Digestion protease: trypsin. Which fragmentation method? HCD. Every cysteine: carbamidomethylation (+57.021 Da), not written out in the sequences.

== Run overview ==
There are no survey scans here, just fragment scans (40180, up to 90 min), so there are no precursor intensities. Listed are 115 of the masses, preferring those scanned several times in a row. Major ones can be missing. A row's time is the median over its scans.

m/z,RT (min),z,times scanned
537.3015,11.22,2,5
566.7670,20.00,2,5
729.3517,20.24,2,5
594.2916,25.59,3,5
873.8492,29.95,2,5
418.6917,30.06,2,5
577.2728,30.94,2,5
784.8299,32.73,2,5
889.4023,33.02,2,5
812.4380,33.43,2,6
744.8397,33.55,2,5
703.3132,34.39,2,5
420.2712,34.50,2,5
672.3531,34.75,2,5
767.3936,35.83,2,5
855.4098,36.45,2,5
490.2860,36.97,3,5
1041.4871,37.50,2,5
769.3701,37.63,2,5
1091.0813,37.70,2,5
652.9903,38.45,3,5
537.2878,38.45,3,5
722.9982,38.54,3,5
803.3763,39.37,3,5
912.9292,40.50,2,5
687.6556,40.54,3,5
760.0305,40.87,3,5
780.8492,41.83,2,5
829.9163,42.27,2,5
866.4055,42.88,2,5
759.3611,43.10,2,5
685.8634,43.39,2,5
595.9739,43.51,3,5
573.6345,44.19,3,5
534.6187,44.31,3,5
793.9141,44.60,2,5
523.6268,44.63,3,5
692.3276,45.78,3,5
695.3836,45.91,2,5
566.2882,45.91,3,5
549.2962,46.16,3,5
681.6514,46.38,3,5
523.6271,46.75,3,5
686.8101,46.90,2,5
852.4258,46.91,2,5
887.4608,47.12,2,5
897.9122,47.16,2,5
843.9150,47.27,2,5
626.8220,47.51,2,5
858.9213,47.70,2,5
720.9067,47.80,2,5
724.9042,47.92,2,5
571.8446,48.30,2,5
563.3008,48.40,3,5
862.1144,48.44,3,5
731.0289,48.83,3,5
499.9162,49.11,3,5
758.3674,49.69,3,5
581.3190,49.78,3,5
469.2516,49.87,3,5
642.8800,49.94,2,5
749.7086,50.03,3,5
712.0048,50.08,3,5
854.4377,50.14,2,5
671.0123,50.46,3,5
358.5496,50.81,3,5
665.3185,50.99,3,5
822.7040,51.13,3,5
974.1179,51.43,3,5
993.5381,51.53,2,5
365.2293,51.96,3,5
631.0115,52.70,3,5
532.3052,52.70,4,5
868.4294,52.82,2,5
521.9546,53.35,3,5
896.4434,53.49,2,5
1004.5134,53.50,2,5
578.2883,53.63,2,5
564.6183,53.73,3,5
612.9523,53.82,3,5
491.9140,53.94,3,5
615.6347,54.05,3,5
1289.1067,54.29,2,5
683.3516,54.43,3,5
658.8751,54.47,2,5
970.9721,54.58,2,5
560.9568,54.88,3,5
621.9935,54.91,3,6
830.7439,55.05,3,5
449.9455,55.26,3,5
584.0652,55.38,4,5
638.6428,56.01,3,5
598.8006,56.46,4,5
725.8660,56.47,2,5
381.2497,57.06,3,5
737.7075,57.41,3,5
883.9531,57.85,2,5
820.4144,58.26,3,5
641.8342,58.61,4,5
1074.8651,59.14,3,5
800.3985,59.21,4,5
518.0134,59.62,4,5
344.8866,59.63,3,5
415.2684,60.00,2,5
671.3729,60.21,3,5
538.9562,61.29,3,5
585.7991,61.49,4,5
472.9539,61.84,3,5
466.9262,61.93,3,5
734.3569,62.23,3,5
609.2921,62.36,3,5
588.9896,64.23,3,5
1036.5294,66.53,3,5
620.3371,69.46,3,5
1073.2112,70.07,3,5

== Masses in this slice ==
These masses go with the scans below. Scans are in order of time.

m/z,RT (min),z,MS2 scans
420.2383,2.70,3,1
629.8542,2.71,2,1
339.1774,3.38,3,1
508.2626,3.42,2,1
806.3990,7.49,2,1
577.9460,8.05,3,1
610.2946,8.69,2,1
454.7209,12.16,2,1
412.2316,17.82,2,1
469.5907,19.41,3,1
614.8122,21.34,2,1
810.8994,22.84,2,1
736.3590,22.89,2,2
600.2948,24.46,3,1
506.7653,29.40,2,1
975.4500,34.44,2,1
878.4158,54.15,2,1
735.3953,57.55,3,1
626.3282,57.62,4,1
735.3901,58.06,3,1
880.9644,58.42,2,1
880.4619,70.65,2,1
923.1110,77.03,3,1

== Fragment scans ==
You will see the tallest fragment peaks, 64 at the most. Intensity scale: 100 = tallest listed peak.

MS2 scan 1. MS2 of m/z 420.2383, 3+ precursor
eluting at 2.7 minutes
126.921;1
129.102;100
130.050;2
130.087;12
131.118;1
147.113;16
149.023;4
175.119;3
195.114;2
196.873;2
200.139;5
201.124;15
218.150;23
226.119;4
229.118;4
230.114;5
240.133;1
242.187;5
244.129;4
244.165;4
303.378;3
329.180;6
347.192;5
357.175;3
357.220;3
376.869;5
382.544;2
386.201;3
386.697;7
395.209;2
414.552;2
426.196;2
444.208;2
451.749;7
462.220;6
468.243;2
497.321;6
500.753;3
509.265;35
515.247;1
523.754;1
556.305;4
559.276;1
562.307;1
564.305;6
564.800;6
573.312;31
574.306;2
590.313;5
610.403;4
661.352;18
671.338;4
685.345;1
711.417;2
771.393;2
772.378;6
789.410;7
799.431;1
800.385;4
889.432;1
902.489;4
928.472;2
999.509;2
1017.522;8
Best candidate: LKDLQAKDEAK (0.99)
Peak identities: {"129.10": "y1-18", "509.27": "y9(2+)", "573.31": "y10(2+)", "218.15": "y2", "661.35": "y6", "147.11": "y1", "201.12": "y2-17", "130.09": "y1-17", "1017.52": "y9", "789.41": "y7", "451.75": "y8(2+)", "386.70": "y7-17(2+)", "462.22": "y4", "772.38": "y7-17", "329.18": "y3-18", "564.80": "y10-17(2+)", "564.31": "y10-18(2+)", "347.19": "y3", "590.31": "y5", "200.14": "y2-18", "242.19": "b2", "229.12": "internal DL", "902.49": "y8", "244.13": "internal KD", "357.18": "internal DLQ", "386.20": "y7-18(2+)", "500.75": "y9-17(2+)", "395.21": "y7(2+)", "444.21": "y4-18", "999.51": "y9-18", "382.54": "y10(3+)", "771.39": "y7-18"}

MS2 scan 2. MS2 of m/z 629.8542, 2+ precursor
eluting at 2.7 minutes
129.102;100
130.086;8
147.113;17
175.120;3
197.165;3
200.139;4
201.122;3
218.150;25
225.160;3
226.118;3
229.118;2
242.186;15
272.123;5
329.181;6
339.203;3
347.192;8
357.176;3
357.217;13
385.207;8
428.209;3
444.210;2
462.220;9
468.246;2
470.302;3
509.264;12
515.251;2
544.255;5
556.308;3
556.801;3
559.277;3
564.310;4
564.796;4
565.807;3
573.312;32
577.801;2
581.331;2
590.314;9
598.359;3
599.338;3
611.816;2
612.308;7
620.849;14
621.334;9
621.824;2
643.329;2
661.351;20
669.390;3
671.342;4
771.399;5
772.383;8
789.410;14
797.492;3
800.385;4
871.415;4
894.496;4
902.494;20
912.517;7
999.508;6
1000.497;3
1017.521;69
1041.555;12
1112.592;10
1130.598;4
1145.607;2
The same neutral mass as scan 1, in a different charge state and at about the same time. Shared peaks include scan 1's y4, y5, y6, y7, y8, y9, y9(2+) and y10(2+).
Best candidate: LKDLQAKDEAK (0.99)
Peak identities: {"129.10": "y1-18", "1017.52": "y9", "573.31": "y10(2+)", "218.15": "y2", "661.35": "y6", "902.49": "y8", "147.11": "y1", "242.19": "b2", "789.41": "y7", "620.85": "prec-18(2+)", "357.22": "b3", "1041.56": "b9", "509.26": "y9(2+)", "1112.59": "b10", "621.33": "prec-17(2+)", "590.31": "y5", "462.22": "y4", "772.38": "y7-17", "130.09": "y1-17", "347.19": "y3", "912.52": "b8", "329.18": "y3-18", "999.51": "y9-18", "771.40": "y7-18", "564.80": "y10-17(2+)", "564.31": "y10-18(2+)", "200.14": "y2-18", "894.50": "b8-18", "669.39": "b6", "797.49": "b7", "470.30": "b4", "225.16": "b2-17", "201.12": "y2-17", "1000.50": "y9-17", "598.36": "b5", "357.18": "internal DLQ", "556.80": "b10(2+)", "339.20": "b3-18", "444.21": "y4-18", "229.12": "internal DL", "1145.61": "y10", "581.33": "b5-17"}

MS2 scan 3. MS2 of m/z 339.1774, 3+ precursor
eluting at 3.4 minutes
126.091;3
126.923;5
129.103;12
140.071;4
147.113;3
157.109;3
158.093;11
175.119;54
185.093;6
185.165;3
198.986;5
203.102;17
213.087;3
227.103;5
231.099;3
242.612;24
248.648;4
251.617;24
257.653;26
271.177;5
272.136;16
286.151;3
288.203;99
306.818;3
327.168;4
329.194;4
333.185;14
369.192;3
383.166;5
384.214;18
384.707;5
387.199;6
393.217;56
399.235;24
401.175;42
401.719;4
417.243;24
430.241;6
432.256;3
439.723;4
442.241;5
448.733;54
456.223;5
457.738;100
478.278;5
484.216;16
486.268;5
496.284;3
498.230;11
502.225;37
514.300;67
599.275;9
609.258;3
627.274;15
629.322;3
Best candidate: TERDPELR (0.99)
Peak identities: {"457.74": "y7(2+)", "288.20": "y2", "514.30": "y4", "393.22": "y6(2+)", "175.12": "y1", "448.73": "y7-18(2+)", "401.18": "internal ERD", "502.23": "b4", "257.65": "y4(2+)", "242.61": "b4-18(2+)", "251.62": "b4(2+)", "399.24": "y3-18", "417.24": "y3", "384.21": "y6-18(2+)", "203.10": "a2", "484.22": "b4-18", "272.14": "internal RD", "158.09": "y1-17", "498.23": "internal ERDP", "599.28": "b5", "387.20": "b3", "383.17": "internal ERD-18", "227.10": "internal PE", "384.71": "y6-17(2+)", "271.18": "y2-17", "248.65": "y4-18(2+)", "286.15": "internal ER", "213.09": "b2-18", "369.19": "b3-18", "629.32": "y5", "157.11": "y1-18", "231.10": "b2", "496.28": "y4-18"}

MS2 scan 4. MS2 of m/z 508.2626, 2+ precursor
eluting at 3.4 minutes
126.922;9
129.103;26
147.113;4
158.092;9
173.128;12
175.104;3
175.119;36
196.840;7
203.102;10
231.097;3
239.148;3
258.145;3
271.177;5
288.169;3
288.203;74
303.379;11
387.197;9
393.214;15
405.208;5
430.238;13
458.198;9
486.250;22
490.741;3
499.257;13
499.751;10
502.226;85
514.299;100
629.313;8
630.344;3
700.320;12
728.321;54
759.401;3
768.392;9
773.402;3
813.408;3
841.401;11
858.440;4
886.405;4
The same neutral mass as scan 3, at another charge and at about the same time. Shared peaks include scan 3's b2, b3, b4, y1, y2, y4, y5 and y6(2+).
Best candidate: TERDPELR (0.95)
Peak identities: {"514.30": "y4", "502.23": "b4", "288.20": "y2", "728.32": "b6", "175.12": "y1", "393.21": "y6(2+)", "499.26": "prec-18(2+)", "841.40": "b7", "499.75": "prec-17(2+)", "203.10": "a2", "158.09": "y1-17", "387.20": "b3", "768.39": "y6-17", "629.31": "y5", "271.18": "y2-17", "813.41": "a7", "231.10": "b2"}

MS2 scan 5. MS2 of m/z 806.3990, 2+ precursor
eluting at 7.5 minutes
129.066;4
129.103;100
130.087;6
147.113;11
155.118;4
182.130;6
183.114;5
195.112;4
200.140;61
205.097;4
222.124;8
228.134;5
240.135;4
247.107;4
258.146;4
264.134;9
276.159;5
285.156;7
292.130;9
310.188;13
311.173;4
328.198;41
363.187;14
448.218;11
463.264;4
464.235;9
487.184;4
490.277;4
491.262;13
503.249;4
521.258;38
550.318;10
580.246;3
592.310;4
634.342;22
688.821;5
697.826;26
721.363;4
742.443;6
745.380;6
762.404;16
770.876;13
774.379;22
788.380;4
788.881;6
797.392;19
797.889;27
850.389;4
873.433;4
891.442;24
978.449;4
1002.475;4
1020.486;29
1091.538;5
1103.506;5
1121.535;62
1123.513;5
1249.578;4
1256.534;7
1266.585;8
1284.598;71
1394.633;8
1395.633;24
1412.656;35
Best candidate: AKQYTEEQLGTSEK (0.99)
Peak identities: {"129.10": "y1-18", "1284.60": "y11", "1121.54": "y10", "200.14": "b2", "328.20": "b3", "521.26": "y5", "1412.66": "y12", "1020.49": "y9", "797.89": "prec-17(2+)", "697.83": "y12-18(2+)", "1395.63": "y12-17", "891.44": "y8", "634.34": "y6", "797.39": "prec-18(2+)", "762.40": "y7", "363.19": "y3", "770.88": "y13(2+)", "310.19": "b3-18", "491.26": "b4", "147.11": "y1", "464.24": "y4", "264.13": "internal QY-28", "292.13": "internal QY", "1394.63": "y12-18", "1266.59": "y11-18", "745.38": "y7-17", "182.13": "b2-18", "130.09": "y1-17", "183.11": "b2-17", "276.16": "y2", "1091.54": "b9", "978.45": "b8", "258.15": "y2-18", "873.43": "y8-18", "592.31": "b5", "850.39": "b7", "311.17": "b3-17", "503.25": "y5-18", "1002.48": "y9-18", "463.26": "a4"}

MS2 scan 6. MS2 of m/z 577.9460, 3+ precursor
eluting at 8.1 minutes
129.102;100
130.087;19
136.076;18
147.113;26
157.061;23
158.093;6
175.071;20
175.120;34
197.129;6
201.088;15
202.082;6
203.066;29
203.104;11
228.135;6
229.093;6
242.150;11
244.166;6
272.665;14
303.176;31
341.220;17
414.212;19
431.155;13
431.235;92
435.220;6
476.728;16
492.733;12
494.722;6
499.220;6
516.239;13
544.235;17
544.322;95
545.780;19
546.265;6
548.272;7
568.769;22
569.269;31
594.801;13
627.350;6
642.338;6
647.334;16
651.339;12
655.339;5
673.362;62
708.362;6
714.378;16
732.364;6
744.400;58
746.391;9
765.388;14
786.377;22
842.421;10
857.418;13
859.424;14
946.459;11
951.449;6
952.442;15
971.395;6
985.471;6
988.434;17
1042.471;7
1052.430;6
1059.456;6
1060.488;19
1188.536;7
Best candidate: SDNNLKNSDAEIQQR (0.99)
Peak identities: {"544.32": "y4", "431.24": "y3", "673.36": "y5", "744.40": "y6", "175.12": "y1", "303.18": "y2", "203.07": "b2", "786.38": "b7", "175.07": "a2", "1060.49": "y9", "414.21": "y3-17", "544.24": "b5", "988.43": "b9", "201.09": "internal AE", "859.42": "y7", "765.39": "y13(2+)", "272.67": "y4(2+)", "516.24": "a5", "594.80": "y10(2+)", "431.16": "b4", "651.34": "y11(2+)", "242.15": "internal IQ", "946.46": "y8", "1042.47": "y9-18", "1188.54": "b11", "229.09": "internal NN", "708.36": "y12(2+)", "971.40": "b9-17", "228.14": "internal NL", "158.09": "y1-17", "494.72": "b9(2+)", "1059.46": "b10", "202.08": "internal NS", "642.34": "y11-18(2+)", "655.34": "y5-18"}

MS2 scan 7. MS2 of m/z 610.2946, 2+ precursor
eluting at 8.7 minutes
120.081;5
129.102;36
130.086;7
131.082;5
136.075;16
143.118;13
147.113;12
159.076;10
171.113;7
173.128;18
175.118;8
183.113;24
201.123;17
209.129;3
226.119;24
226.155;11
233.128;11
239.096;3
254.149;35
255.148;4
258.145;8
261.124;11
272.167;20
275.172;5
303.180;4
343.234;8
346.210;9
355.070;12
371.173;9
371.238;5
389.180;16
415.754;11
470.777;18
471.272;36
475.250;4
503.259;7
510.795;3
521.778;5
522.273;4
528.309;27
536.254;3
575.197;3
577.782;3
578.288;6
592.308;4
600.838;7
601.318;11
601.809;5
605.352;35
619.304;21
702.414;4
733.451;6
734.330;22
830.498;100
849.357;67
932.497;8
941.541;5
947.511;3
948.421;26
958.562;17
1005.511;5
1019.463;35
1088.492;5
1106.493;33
Best candidate: ISAVDDGSEAQK (0.99)
Peak identities: {"849.36": "y8", "129.10": "y1-18", "254.15": "b3-18", "1019.46": "y10", "1106.49": "y11", "948.42": "y9", "183.11": "b2-18", "734.33": "y7", "619.30": "y6", "173.13": "a2", "201.12": "b2", "147.11": "y1", "346.21": "y3", "258.15": "y2-17", "130.09": "y1-17", "275.17": "y2", "1088.49": "y11-18", "475.25": "y4"}

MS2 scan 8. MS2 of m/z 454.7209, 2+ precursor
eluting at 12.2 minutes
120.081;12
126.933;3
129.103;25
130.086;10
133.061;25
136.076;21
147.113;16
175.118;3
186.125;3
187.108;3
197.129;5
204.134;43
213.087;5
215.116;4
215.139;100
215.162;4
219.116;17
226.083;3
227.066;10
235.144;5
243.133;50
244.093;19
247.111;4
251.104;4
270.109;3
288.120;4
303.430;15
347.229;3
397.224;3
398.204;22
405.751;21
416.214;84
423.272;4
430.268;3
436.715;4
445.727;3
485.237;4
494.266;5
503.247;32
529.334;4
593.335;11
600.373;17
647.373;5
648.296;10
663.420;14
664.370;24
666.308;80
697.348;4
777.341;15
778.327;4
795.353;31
Best candidate: LEYSPDGK (0.99)
Peak identities: {"215.14": "a2", "416.21": "y4", "666.31": "y6", "243.13": "b2", "204.13": "y2", "503.25": "y5", "795.35": "y7", "129.10": "y1-18", "398.20": "y4-18", "136.08": "imm. Y", "147.11": "y1", "777.34": "y7-18", "648.30": "y6-18", "130.09": "y1-17", "213.09": "internal PD", "485.24": "y5-18", "251.10": "internal YS", "778.33": "y7-17", "186.13": "y2-18", "270.11": "internal PDG", "187.11": "y2-17"}

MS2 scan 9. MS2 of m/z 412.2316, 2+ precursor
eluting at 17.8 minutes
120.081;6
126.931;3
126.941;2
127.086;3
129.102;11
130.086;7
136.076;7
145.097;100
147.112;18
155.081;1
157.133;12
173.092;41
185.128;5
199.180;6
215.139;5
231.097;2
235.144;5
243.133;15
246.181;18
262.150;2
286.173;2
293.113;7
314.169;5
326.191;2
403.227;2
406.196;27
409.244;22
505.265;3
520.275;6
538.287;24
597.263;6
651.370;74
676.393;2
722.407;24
Best candidate: TALEYVK (0.95)
Peak identities: {"145.10": "a2", "651.37": "y5", "173.09": "b2", "406.20": "internal LEY", "538.29": "y4", "722.41": "y6", "409.24": "y3", "246.18": "y2", "147.11": "y1", "243.13": "internal LE", "157.13": "internal AL-28", "129.10": "y1-18", "293.11": "internal EY", "130.09": "y1-17", "136.08": "imm. Y", "520.28": "y4-18", "314.17": "internal ALE", "215.14": "internal LE-28", "185.13": "internal AL", "505.27": "internal LEYV", "286.17": "b3", "326.19": "y5(2+)", "403.23": "prec-18(2+)", "155.08": "b2-18"}

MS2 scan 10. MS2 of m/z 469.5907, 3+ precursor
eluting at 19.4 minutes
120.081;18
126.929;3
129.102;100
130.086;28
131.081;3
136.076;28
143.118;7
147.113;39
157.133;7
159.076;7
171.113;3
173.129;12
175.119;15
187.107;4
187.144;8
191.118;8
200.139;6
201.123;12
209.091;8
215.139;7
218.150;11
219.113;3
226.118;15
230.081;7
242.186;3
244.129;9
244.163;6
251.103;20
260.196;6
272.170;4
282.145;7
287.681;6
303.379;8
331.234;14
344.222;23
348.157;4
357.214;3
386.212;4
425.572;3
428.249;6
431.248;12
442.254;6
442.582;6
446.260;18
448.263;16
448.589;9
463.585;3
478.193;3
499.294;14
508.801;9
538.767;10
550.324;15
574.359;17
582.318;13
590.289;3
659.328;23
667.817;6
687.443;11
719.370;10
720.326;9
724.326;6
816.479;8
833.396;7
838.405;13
Best candidate: DKM(+15.99)SLELKDIAK (0.99)
Peak identities: {"129.10": "y1-18", "147.11": "y1", "130.09": "y1-17", "344.22": "y6(2+)", "446.26": "y4", "574.36": "y5", "226.12": "b2-18", "550.32": "y10-64(2+)", "331.23": "y3", "582.32": "y10(2+)", "431.25": "y11(3+)", "201.12": "y2-17", "687.44": "y6", "218.15": "y2", "538.77": "b9(2+)", "508.80": "y9(2+)", "244.13": "b2", "720.33": "b6", "816.48": "y7", "833.40": "b7", "200.14": "y2-18", "428.25": "y4-18", "287.68": "y5(2+)", "348.16": "internal M(+15.99)SL", "478.19": "b4", "357.21": "internal LKD", "463.59": "prec-18(3+)"}

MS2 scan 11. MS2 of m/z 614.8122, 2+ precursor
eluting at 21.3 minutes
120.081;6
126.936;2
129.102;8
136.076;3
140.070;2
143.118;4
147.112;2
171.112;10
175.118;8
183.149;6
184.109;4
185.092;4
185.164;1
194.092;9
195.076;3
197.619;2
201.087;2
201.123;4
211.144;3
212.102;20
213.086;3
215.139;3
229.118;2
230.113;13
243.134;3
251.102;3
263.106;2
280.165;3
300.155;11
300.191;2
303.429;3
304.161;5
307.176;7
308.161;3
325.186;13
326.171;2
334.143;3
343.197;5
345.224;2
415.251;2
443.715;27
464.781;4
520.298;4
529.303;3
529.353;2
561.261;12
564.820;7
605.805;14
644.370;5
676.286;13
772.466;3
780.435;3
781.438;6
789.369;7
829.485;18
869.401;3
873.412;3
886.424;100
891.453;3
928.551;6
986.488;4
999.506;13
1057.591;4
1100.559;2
Best candidate: QTLPLDQEER (0.99)
Peak identities: {"886.42": "y7", "443.72": "y7(2+)", "212.10": "b2-18", "605.81": "prec-18(2+)", "230.11": "b2", "325.19": "b3-18", "676.29": "y5", "999.51": "y8", "561.26": "y4", "175.12": "y1", "789.37": "y6", "183.15": "internal LP-28", "304.16": "y2", "343.20": "b3", "201.12": "internal LD-28", "869.40": "y7-17", "215.14": "internal TL", "213.09": "b2-17", "211.14": "internal LP", "326.17": "b3-17", "1100.56": "y9", "229.12": "internal LD"}

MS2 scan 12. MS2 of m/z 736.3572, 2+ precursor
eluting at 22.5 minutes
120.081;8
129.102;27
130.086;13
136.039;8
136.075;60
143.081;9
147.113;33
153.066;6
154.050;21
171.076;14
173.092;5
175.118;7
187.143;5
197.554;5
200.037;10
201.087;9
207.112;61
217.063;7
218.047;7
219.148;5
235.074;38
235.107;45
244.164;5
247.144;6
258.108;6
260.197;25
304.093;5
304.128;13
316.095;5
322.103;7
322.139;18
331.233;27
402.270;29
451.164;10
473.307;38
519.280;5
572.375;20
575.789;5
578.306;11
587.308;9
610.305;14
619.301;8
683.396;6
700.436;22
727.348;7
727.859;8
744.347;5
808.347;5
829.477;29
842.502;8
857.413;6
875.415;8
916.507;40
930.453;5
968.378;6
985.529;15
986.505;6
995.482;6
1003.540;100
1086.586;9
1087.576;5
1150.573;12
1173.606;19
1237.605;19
Best candidate: YASM(+15.99)SSEQVAAALK (0.99)
Peak identities: {"1003.54": "y10", "207.11": "a2", "136.08": "imm. Y", "235.11": "b2", "916.51": "y9", "473.31": "y5", "235.07": "internal SM(+15.99)", "147.11": "y1", "402.27": "y4", "829.48": "y8", "129.10": "y1-18", "331.23": "y3", "260.20": "y2", "700.44": "y7", "572.38": "y6", "1237.61": "y12", "1173.61": "y12-64", "322.14": "b3", "985.53": "y10-18", "610.31": "y12-18(2+)", "304.13": "b3-18", "130.09": "y1-17", "1150.57": "y11", "451.16": "b4-18", "143.08": "internal AA", "587.31": "y12-64(2+)", "619.30": "y12(2+)", "217.06": "internal SM(+15.99)-18", "727.35": "prec-18(2+)", "322.10": "internal SM(+15.99)S", "986.51": "y10-17", "258.11": "internal EQ", "304.09": "internal SM(+15.99)S-18", "575.79": "y11(2+)"}

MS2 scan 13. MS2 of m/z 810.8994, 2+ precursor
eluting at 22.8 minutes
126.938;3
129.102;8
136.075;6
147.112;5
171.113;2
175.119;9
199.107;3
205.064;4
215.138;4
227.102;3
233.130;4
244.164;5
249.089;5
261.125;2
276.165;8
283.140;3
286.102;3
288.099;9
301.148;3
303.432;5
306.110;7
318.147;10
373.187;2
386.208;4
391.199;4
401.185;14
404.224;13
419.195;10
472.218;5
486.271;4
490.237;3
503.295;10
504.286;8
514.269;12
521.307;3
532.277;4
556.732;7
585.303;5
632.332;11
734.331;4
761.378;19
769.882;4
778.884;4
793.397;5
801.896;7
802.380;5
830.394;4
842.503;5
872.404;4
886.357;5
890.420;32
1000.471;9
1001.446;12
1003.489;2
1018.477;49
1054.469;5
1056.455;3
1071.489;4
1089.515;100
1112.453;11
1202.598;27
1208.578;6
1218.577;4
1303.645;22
Best candidate: IGM(+15.99)TLAQEEEVQTR (0.99)
Peak identities: {"1089.52": "y9", "1018.48": "y8", "890.42": "y7", "1202.60": "y10", "1303.65": "y11", "761.38": "y6", "401.19": "b4-18", "404.22": "y3", "1001.45": "y8-17", "514.27": "b5-18", "632.33": "y5", "419.20": "b4", "503.30": "y4", "318.15": "b3", "175.12": "y1", "1000.47": "y8-18", "288.10": "internal GM(+15.99)T-18", "276.17": "y2", "504.29": "a5", "306.11": "internal GM(+15.99)T", "801.90": "prec-18(2+)", "585.30": "b6-18", "249.09": "internal M(+15.99)T", "802.38": "prec-17(2+)", "486.27": "y4-17", "532.28": "b5", "205.06": "internal GM(+15.99)", "391.20": "a4", "872.40": "y7-18", "215.14": "internal TL", "171.11": "b2"}

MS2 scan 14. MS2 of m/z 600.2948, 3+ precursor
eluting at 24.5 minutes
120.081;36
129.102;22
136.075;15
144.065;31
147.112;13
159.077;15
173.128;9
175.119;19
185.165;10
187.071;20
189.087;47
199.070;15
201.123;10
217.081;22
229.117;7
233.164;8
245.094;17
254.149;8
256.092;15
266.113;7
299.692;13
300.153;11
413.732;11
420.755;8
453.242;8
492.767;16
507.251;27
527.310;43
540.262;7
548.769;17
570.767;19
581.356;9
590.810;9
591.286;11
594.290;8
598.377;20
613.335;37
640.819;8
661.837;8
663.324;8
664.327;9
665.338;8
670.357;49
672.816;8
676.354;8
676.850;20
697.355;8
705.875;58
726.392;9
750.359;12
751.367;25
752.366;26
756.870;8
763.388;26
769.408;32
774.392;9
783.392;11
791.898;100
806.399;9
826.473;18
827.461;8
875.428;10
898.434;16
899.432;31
Best candidate: DTGDANGDNVIEPGLRR (0.99)
Peak identities: {"791.90": "y15(2+)", "705.88": "y13(2+)", "670.36": "y12(2+)", "189.09": "a2", "527.31": "y9(2+)", "613.34": "y11(2+)", "763.39": "y14(2+)", "217.08": "b2", "598.38": "y5", "187.07": "internal DA", "175.12": "y1", "199.07": "b2-18", "256.09": "b3-18", "159.08": "internal TG", "299.69": "y5(2+)", "783.39": "y15-17(2+)", "581.36": "y5-17", "420.76": "y7(2+)", "594.29": "prec-18(3+)", "661.84": "y12-17(2+)", "697.36": "y13-17(2+)"}

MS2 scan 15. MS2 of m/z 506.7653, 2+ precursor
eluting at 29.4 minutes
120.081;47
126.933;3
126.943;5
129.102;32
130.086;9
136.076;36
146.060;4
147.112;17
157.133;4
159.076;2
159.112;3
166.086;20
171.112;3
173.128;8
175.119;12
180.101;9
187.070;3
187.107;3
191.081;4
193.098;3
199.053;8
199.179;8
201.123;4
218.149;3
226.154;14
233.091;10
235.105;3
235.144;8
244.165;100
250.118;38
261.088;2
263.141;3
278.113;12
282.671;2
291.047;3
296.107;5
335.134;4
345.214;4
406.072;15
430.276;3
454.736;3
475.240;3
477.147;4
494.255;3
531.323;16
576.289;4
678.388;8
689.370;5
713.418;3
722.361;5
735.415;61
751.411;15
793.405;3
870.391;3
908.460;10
Best candidate: NYGFTAAIR (0.80); else something unlisted (0.20)
Peak identities: {"735.42": "y7", "120.08": "imm. F", "250.12": "a2", "136.08": "imm. Y", "531.32": "y5", "175.12": "y1", "278.11": "b2", "678.39": "y6", "335.13": "b3", "430.28": "y4", "261.09": "b2-17"}

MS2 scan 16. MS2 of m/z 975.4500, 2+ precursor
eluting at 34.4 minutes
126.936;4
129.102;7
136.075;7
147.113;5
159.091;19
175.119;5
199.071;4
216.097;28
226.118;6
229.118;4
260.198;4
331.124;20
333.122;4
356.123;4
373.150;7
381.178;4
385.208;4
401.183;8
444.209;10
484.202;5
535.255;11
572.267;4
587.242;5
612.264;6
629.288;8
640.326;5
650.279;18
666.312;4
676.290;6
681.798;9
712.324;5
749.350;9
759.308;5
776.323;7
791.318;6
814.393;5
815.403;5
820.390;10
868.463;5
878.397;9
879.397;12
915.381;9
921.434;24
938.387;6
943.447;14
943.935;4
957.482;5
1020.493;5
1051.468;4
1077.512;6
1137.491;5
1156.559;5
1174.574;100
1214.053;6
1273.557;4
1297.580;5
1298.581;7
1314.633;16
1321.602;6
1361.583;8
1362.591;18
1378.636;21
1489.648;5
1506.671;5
Best candidate: NTDLQGM(+15.99)PGVTAVDCDLK (0.99)
Peak identities: {"1174.57": "y11", "216.10": "b2", "921.43": "y8", "1378.64": "y13", "331.12": "b3", "650.28": "y5", "1314.63": "y13-64", "943.45": "prec-64(2+)", "535.26": "y4", "820.39": "y7", "444.21": "b4", "749.35": "y6", "401.18": "internal M(+15.99)PGV", "629.29": "b6", "129.10": "y1-18", "776.32": "b7", "1077.51": "y10", "612.26": "b6-17", "1321.60": "y12", "1506.67": "y14", "147.11": "y1", "1489.65": "y14-17", "712.32": "b7-64", "1156.56": "y11-18", "1020.49": "y9", "333.12": "internal QGM(+15.99)", "260.20": "y2", "199.07": "b2-17", "572.27": "b5", "229.12": "internal DL"}

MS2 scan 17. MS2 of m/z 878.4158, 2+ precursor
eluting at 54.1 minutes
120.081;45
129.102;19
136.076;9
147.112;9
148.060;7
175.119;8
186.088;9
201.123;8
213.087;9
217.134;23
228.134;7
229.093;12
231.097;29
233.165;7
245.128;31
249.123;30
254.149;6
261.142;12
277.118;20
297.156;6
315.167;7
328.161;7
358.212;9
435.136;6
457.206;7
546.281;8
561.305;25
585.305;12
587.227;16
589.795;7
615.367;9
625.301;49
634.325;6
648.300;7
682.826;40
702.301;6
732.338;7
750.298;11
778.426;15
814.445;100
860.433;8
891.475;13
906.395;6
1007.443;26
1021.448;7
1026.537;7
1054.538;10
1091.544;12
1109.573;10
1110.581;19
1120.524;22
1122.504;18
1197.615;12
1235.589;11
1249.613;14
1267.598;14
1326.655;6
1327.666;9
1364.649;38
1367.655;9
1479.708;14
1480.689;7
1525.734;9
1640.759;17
Best candidate: FEPFITRYPTDSADP (0.99)
Peak identities: {"120.08": "imm. F", "682.83": "y12-18(2+)", "1364.65": "y12-18", "249.12": "a2", "231.10": "y2", "277.12": "b2", "1122.50": "y10", "1640.76": "b14", "587.23": "y6-18", "778.43": "internal PFITRY", "1479.71": "y13", "891.48": "b7", "1235.59": "y11", "1054.54": "b8", "213.09": "y2-18", "1525.73": "b13", "1367.66": "b11", "136.08": "imm. Y", "358.21": "internal PFI", "1026.54": "a8", "1021.45": "y9", "634.33": "b5", "702.30": "y7"}

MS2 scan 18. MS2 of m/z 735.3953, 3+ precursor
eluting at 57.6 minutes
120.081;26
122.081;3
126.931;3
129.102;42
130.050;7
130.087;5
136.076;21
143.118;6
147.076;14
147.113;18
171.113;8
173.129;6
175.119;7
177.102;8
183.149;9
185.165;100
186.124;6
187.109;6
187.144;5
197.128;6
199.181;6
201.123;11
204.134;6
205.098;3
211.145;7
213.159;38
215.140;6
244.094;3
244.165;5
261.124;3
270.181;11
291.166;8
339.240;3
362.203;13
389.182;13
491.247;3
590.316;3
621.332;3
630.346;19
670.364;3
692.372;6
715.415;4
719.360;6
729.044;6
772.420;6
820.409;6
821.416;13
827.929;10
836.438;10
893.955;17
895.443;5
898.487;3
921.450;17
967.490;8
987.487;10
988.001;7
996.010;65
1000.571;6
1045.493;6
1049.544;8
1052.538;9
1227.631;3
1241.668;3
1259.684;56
Best candidate: VLGFDQNGIPLKTTEVEAGSK via the M+1 peak (0.98)
Peak identities: {"185.17": "a2", "996.01": "y19(2+)", "1259.68": "y12", "129.10": "y1-18", "213.16": "b2", "120.08": "imm. F", "630.35": "y12(2+)", "147.11": "y1", "921.45": "y9", "893.96": "y17(2+)", "821.42": "y8+i", "362.20": "y4", "270.18": "b3", "827.93": "y16-17(2+)", "987.49": "y19-17(2+)", "836.44": "y16(2+)", "183.15": "internal IP-28", "1052.54": "y20(2+)", "291.17": "y3", "171.11": "internal LG", "1049.54": "y10", "967.49": "y18(2+)", "177.10": "internal GF-28", "211.15": "internal IP", "143.12": "internal LG-28", "820.41": "y8", "692.37": "b13(2+)", "772.42": "y15(2+)", "729.04": "prec-18(3+)", "719.36": "y7", "130.09": "y1-17", "491.25": "y5", "590.32": "y6", "244.09": "internal DQ", "205.10": "internal GF", "1241.67": "y12-18", "339.24": "internal PLK", "621.33": "y12-18(2+)"}

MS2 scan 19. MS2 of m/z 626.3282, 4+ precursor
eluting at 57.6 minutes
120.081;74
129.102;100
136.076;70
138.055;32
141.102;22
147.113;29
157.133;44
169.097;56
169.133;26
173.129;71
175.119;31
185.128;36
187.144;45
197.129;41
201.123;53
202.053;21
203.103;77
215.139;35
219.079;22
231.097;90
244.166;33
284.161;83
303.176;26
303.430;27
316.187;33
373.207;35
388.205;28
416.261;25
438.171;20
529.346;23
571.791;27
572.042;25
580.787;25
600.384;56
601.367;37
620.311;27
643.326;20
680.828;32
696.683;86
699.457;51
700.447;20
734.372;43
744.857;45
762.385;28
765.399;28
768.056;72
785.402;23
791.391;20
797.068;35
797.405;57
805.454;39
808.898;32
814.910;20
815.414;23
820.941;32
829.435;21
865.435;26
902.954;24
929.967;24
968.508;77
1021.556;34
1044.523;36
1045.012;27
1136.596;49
Best candidate: LSTITEQLKQAEAQADESERVR (0.99)
Peak identities: {"696.68": "y18(3+)", "284.16": "b3-18", "768.06": "y20(3+)", "173.13": "a2", "797.41": "y21(3+)+i", "201.12": "b2", "744.86": "y13(2+)", "734.37": "y19(3+)", "1044.52": "y18(2+)", "797.07": "y21(3+)", "316.19": "internal TIT", "808.90": "y14(2+)", "680.83": "y12(2+)", "175.12": "y1", "388.21": "y6(2+)", "571.79": "y10-18(2+)", "865.44": "y15(2+)", "580.79": "y10(2+)"}

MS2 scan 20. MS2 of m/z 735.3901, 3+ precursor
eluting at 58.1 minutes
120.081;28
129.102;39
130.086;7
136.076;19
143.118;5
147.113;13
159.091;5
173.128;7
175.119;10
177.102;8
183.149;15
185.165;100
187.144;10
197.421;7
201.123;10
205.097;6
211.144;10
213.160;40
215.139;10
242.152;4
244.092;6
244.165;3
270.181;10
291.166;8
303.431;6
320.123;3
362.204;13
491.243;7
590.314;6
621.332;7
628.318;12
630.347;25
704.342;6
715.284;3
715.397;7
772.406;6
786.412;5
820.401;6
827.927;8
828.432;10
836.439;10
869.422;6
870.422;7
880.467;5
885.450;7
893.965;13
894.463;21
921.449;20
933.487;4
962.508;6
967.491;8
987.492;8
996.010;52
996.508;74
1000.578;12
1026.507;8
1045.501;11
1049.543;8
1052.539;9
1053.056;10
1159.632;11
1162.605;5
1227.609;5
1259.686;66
Best candidate: VLGFDQNGIPLKTTEVEAGSK via the M+1 peak (0.98)
Peak identities: {"185.17": "a2", "996.51": "y19(2+)+i", "1259.69": "y12", "996.01": "y19(2+)", "213.16": "b2", "129.10": "y1-18", "120.08": "imm. F", "630.35": "y12(2+)", "894.46": "y17(2+)+i", "921.45": "y9", "183.15": "internal IP-28", "893.97": "y17(2+)", "362.20": "y4", "147.11": "y1", "828.43": "y16-17(2+)+i", "270.18": "b3", "211.14": "internal IP", "836.44": "y16(2+)", "1052.54": "y20(2+)", "967.49": "y18(2+)", "987.49": "y19-17(2+)", "177.10": "internal GF-28", "1049.54": "y10", "291.17": "y3", "827.93": "y16-17(2+)", "715.40": "y14(2+)", "621.33": "y12-18(2+)", "491.24": "y5", "885.45": "y17-17(2+)", "130.09": "y1-17", "772.41": "y15(2+)", "590.31": "y6", "820.40": "y8", "244.09": "internal DQ", "205.10": "internal GF", "320.12": "internal GFD"}

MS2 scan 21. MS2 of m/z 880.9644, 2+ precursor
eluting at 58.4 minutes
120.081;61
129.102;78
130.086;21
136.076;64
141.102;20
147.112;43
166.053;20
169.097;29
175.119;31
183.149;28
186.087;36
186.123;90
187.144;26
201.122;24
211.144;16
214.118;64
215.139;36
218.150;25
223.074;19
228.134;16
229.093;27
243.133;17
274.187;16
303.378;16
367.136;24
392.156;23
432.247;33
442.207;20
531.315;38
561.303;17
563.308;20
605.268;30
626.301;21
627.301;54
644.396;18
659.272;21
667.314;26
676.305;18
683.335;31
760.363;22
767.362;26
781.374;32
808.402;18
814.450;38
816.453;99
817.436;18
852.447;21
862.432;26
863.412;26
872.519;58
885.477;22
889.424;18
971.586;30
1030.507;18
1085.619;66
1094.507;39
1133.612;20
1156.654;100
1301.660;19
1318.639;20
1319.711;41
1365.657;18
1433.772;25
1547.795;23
Best candidate: NVNNYANVDLIVDVAK (0.99)
Peak identities: {"1156.65": "y11", "186.12": "a2", "129.10": "y1-18", "1085.62": "y10", "136.08": "imm. Y", "214.12": "b2", "872.52": "y8", "147.11": "y1", "1319.71": "y12", "531.32": "y5", "186.09": "internal AN", "432.25": "y4", "605.27": "b5", "971.59": "y9", "229.09": "internal NN", "218.15": "y2", "1433.77": "y13", "201.12": "y2-17", "392.16": "internal NNY", "1547.80": "y14", "659.27": "b6-17", "130.09": "y1-17", "442.21": "b4", "676.31": "b6", "644.40": "y6", "889.42": "b8"}

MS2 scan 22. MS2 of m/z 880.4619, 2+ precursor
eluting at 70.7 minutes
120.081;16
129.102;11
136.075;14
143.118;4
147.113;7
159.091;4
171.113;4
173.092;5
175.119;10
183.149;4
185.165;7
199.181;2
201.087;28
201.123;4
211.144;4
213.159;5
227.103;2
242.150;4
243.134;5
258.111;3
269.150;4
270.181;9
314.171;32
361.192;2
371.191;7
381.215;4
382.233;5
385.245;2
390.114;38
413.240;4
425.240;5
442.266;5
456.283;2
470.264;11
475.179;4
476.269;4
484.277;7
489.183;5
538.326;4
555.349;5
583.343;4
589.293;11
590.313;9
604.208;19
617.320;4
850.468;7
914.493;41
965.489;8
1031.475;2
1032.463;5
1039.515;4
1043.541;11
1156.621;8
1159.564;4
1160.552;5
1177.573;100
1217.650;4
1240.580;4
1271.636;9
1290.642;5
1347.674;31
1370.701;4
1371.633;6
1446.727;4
Best candidate: AELVGLPDDFINSLEK (0.99)
Peak identities: {"1177.57": "y10", "314.17": "b3", "1347.67": "y12", "201.09": "b2", "120.08": "imm. F", "470.26": "b5", "129.10": "y1-18", "589.29": "y10(2+)", "590.31": "y5", "270.18": "internal LVG", "965.49": "y8", "850.47": "y7", "147.11": "y1", "185.17": "internal LV-28", "555.35": "a6", "173.09": "a2", "243.13": "internal EL", "213.16": "internal LV", "1290.64": "y11", "442.27": "a5", "1160.55": "y10-17", "583.34": "b6", "211.14": "internal LP", "201.12": "internal SL", "143.12": "internal GL-28", "476.27": "y4", "1159.56": "y10-18", "183.15": "internal LP-28", "1446.73": "y13", "413.24": "b4", "475.18": "internal PDDF", "171.11": "internal GL", "1039.52": "b10-18", "385.25": "a4"}

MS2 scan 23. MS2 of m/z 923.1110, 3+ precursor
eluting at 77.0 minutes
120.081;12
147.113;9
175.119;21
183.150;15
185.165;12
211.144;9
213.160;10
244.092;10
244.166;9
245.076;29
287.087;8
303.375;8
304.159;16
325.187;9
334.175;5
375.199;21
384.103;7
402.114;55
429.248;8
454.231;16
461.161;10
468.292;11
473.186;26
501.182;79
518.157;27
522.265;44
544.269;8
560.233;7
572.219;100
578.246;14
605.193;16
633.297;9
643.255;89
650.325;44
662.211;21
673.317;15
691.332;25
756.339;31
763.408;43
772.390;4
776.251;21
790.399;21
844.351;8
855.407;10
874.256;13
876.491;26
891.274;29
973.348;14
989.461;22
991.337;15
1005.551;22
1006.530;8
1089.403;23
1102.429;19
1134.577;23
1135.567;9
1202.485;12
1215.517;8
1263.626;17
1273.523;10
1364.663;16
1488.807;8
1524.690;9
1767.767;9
Best candidate: LVDESFVPINECTEEELLQFAER (0.99)
Peak identities: {"522.27": "y4", "650.33": "y5", "763.41": "y6", "876.49": "y7", "691.33": "b6", "1134.58": "y9", "989.46": "y16(2+)", "1005.55": "y8", "375.20": "y3", "790.40": "b7", "175.12": "y1", "1263.63": "y10", "304.16": "y2", "1364.66": "y11", "454.23": "internal PINE", "673.32": "b6-18", "120.08": "imm. F", "185.17": "a2", "213.16": "b2", "1524.69": "y12", "1767.77": "y14", "633.30": "y5-17", "325.19": "internal PIN", "544.27": "b5", "334.18": "internal SFV", "772.39": "b7-18"}

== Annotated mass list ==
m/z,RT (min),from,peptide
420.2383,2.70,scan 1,LKDLQAKDEAK
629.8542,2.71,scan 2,LKDLQAKDEAK
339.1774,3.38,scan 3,TERDPELR
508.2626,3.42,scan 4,TERDPELR
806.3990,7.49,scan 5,AKQYTEEQLGTSEK
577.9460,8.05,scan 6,SDNNLKNSDAEIQQR
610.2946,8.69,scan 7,ISAVDDGSEAQK
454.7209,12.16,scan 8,LEYSPDGK
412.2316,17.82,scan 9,TALEYVK
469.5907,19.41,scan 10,DKM(+15.99)SLELKDIAK
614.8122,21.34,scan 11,QTLPLDQEER
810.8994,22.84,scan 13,IGM(+15.99)TLAQEEEVQTR
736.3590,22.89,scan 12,YASM(+15.99)SSEQVAAALK
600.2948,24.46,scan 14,DTGDANGDNVIEPGLRR
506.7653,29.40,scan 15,NYGFTAAIR (uncertain)
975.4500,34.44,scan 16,NTDLQGM(+15.99)PGVTAVDCDLK
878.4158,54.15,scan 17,FEPFITRYPTDSADP
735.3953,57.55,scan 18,VLGFDQNGIPLKTTEVEAGSK via the M+1 peak
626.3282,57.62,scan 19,LSTITEQLKQAEAQADESERVR
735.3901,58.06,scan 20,VLGFDQNGIPLKTTEVEAGSK via the M+1 peak
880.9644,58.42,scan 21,NVNNYANVDLIVDVAK
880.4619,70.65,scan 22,AELVGLPDDFINSLEK
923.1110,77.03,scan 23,LVDESFVPINECTEEELLQFAER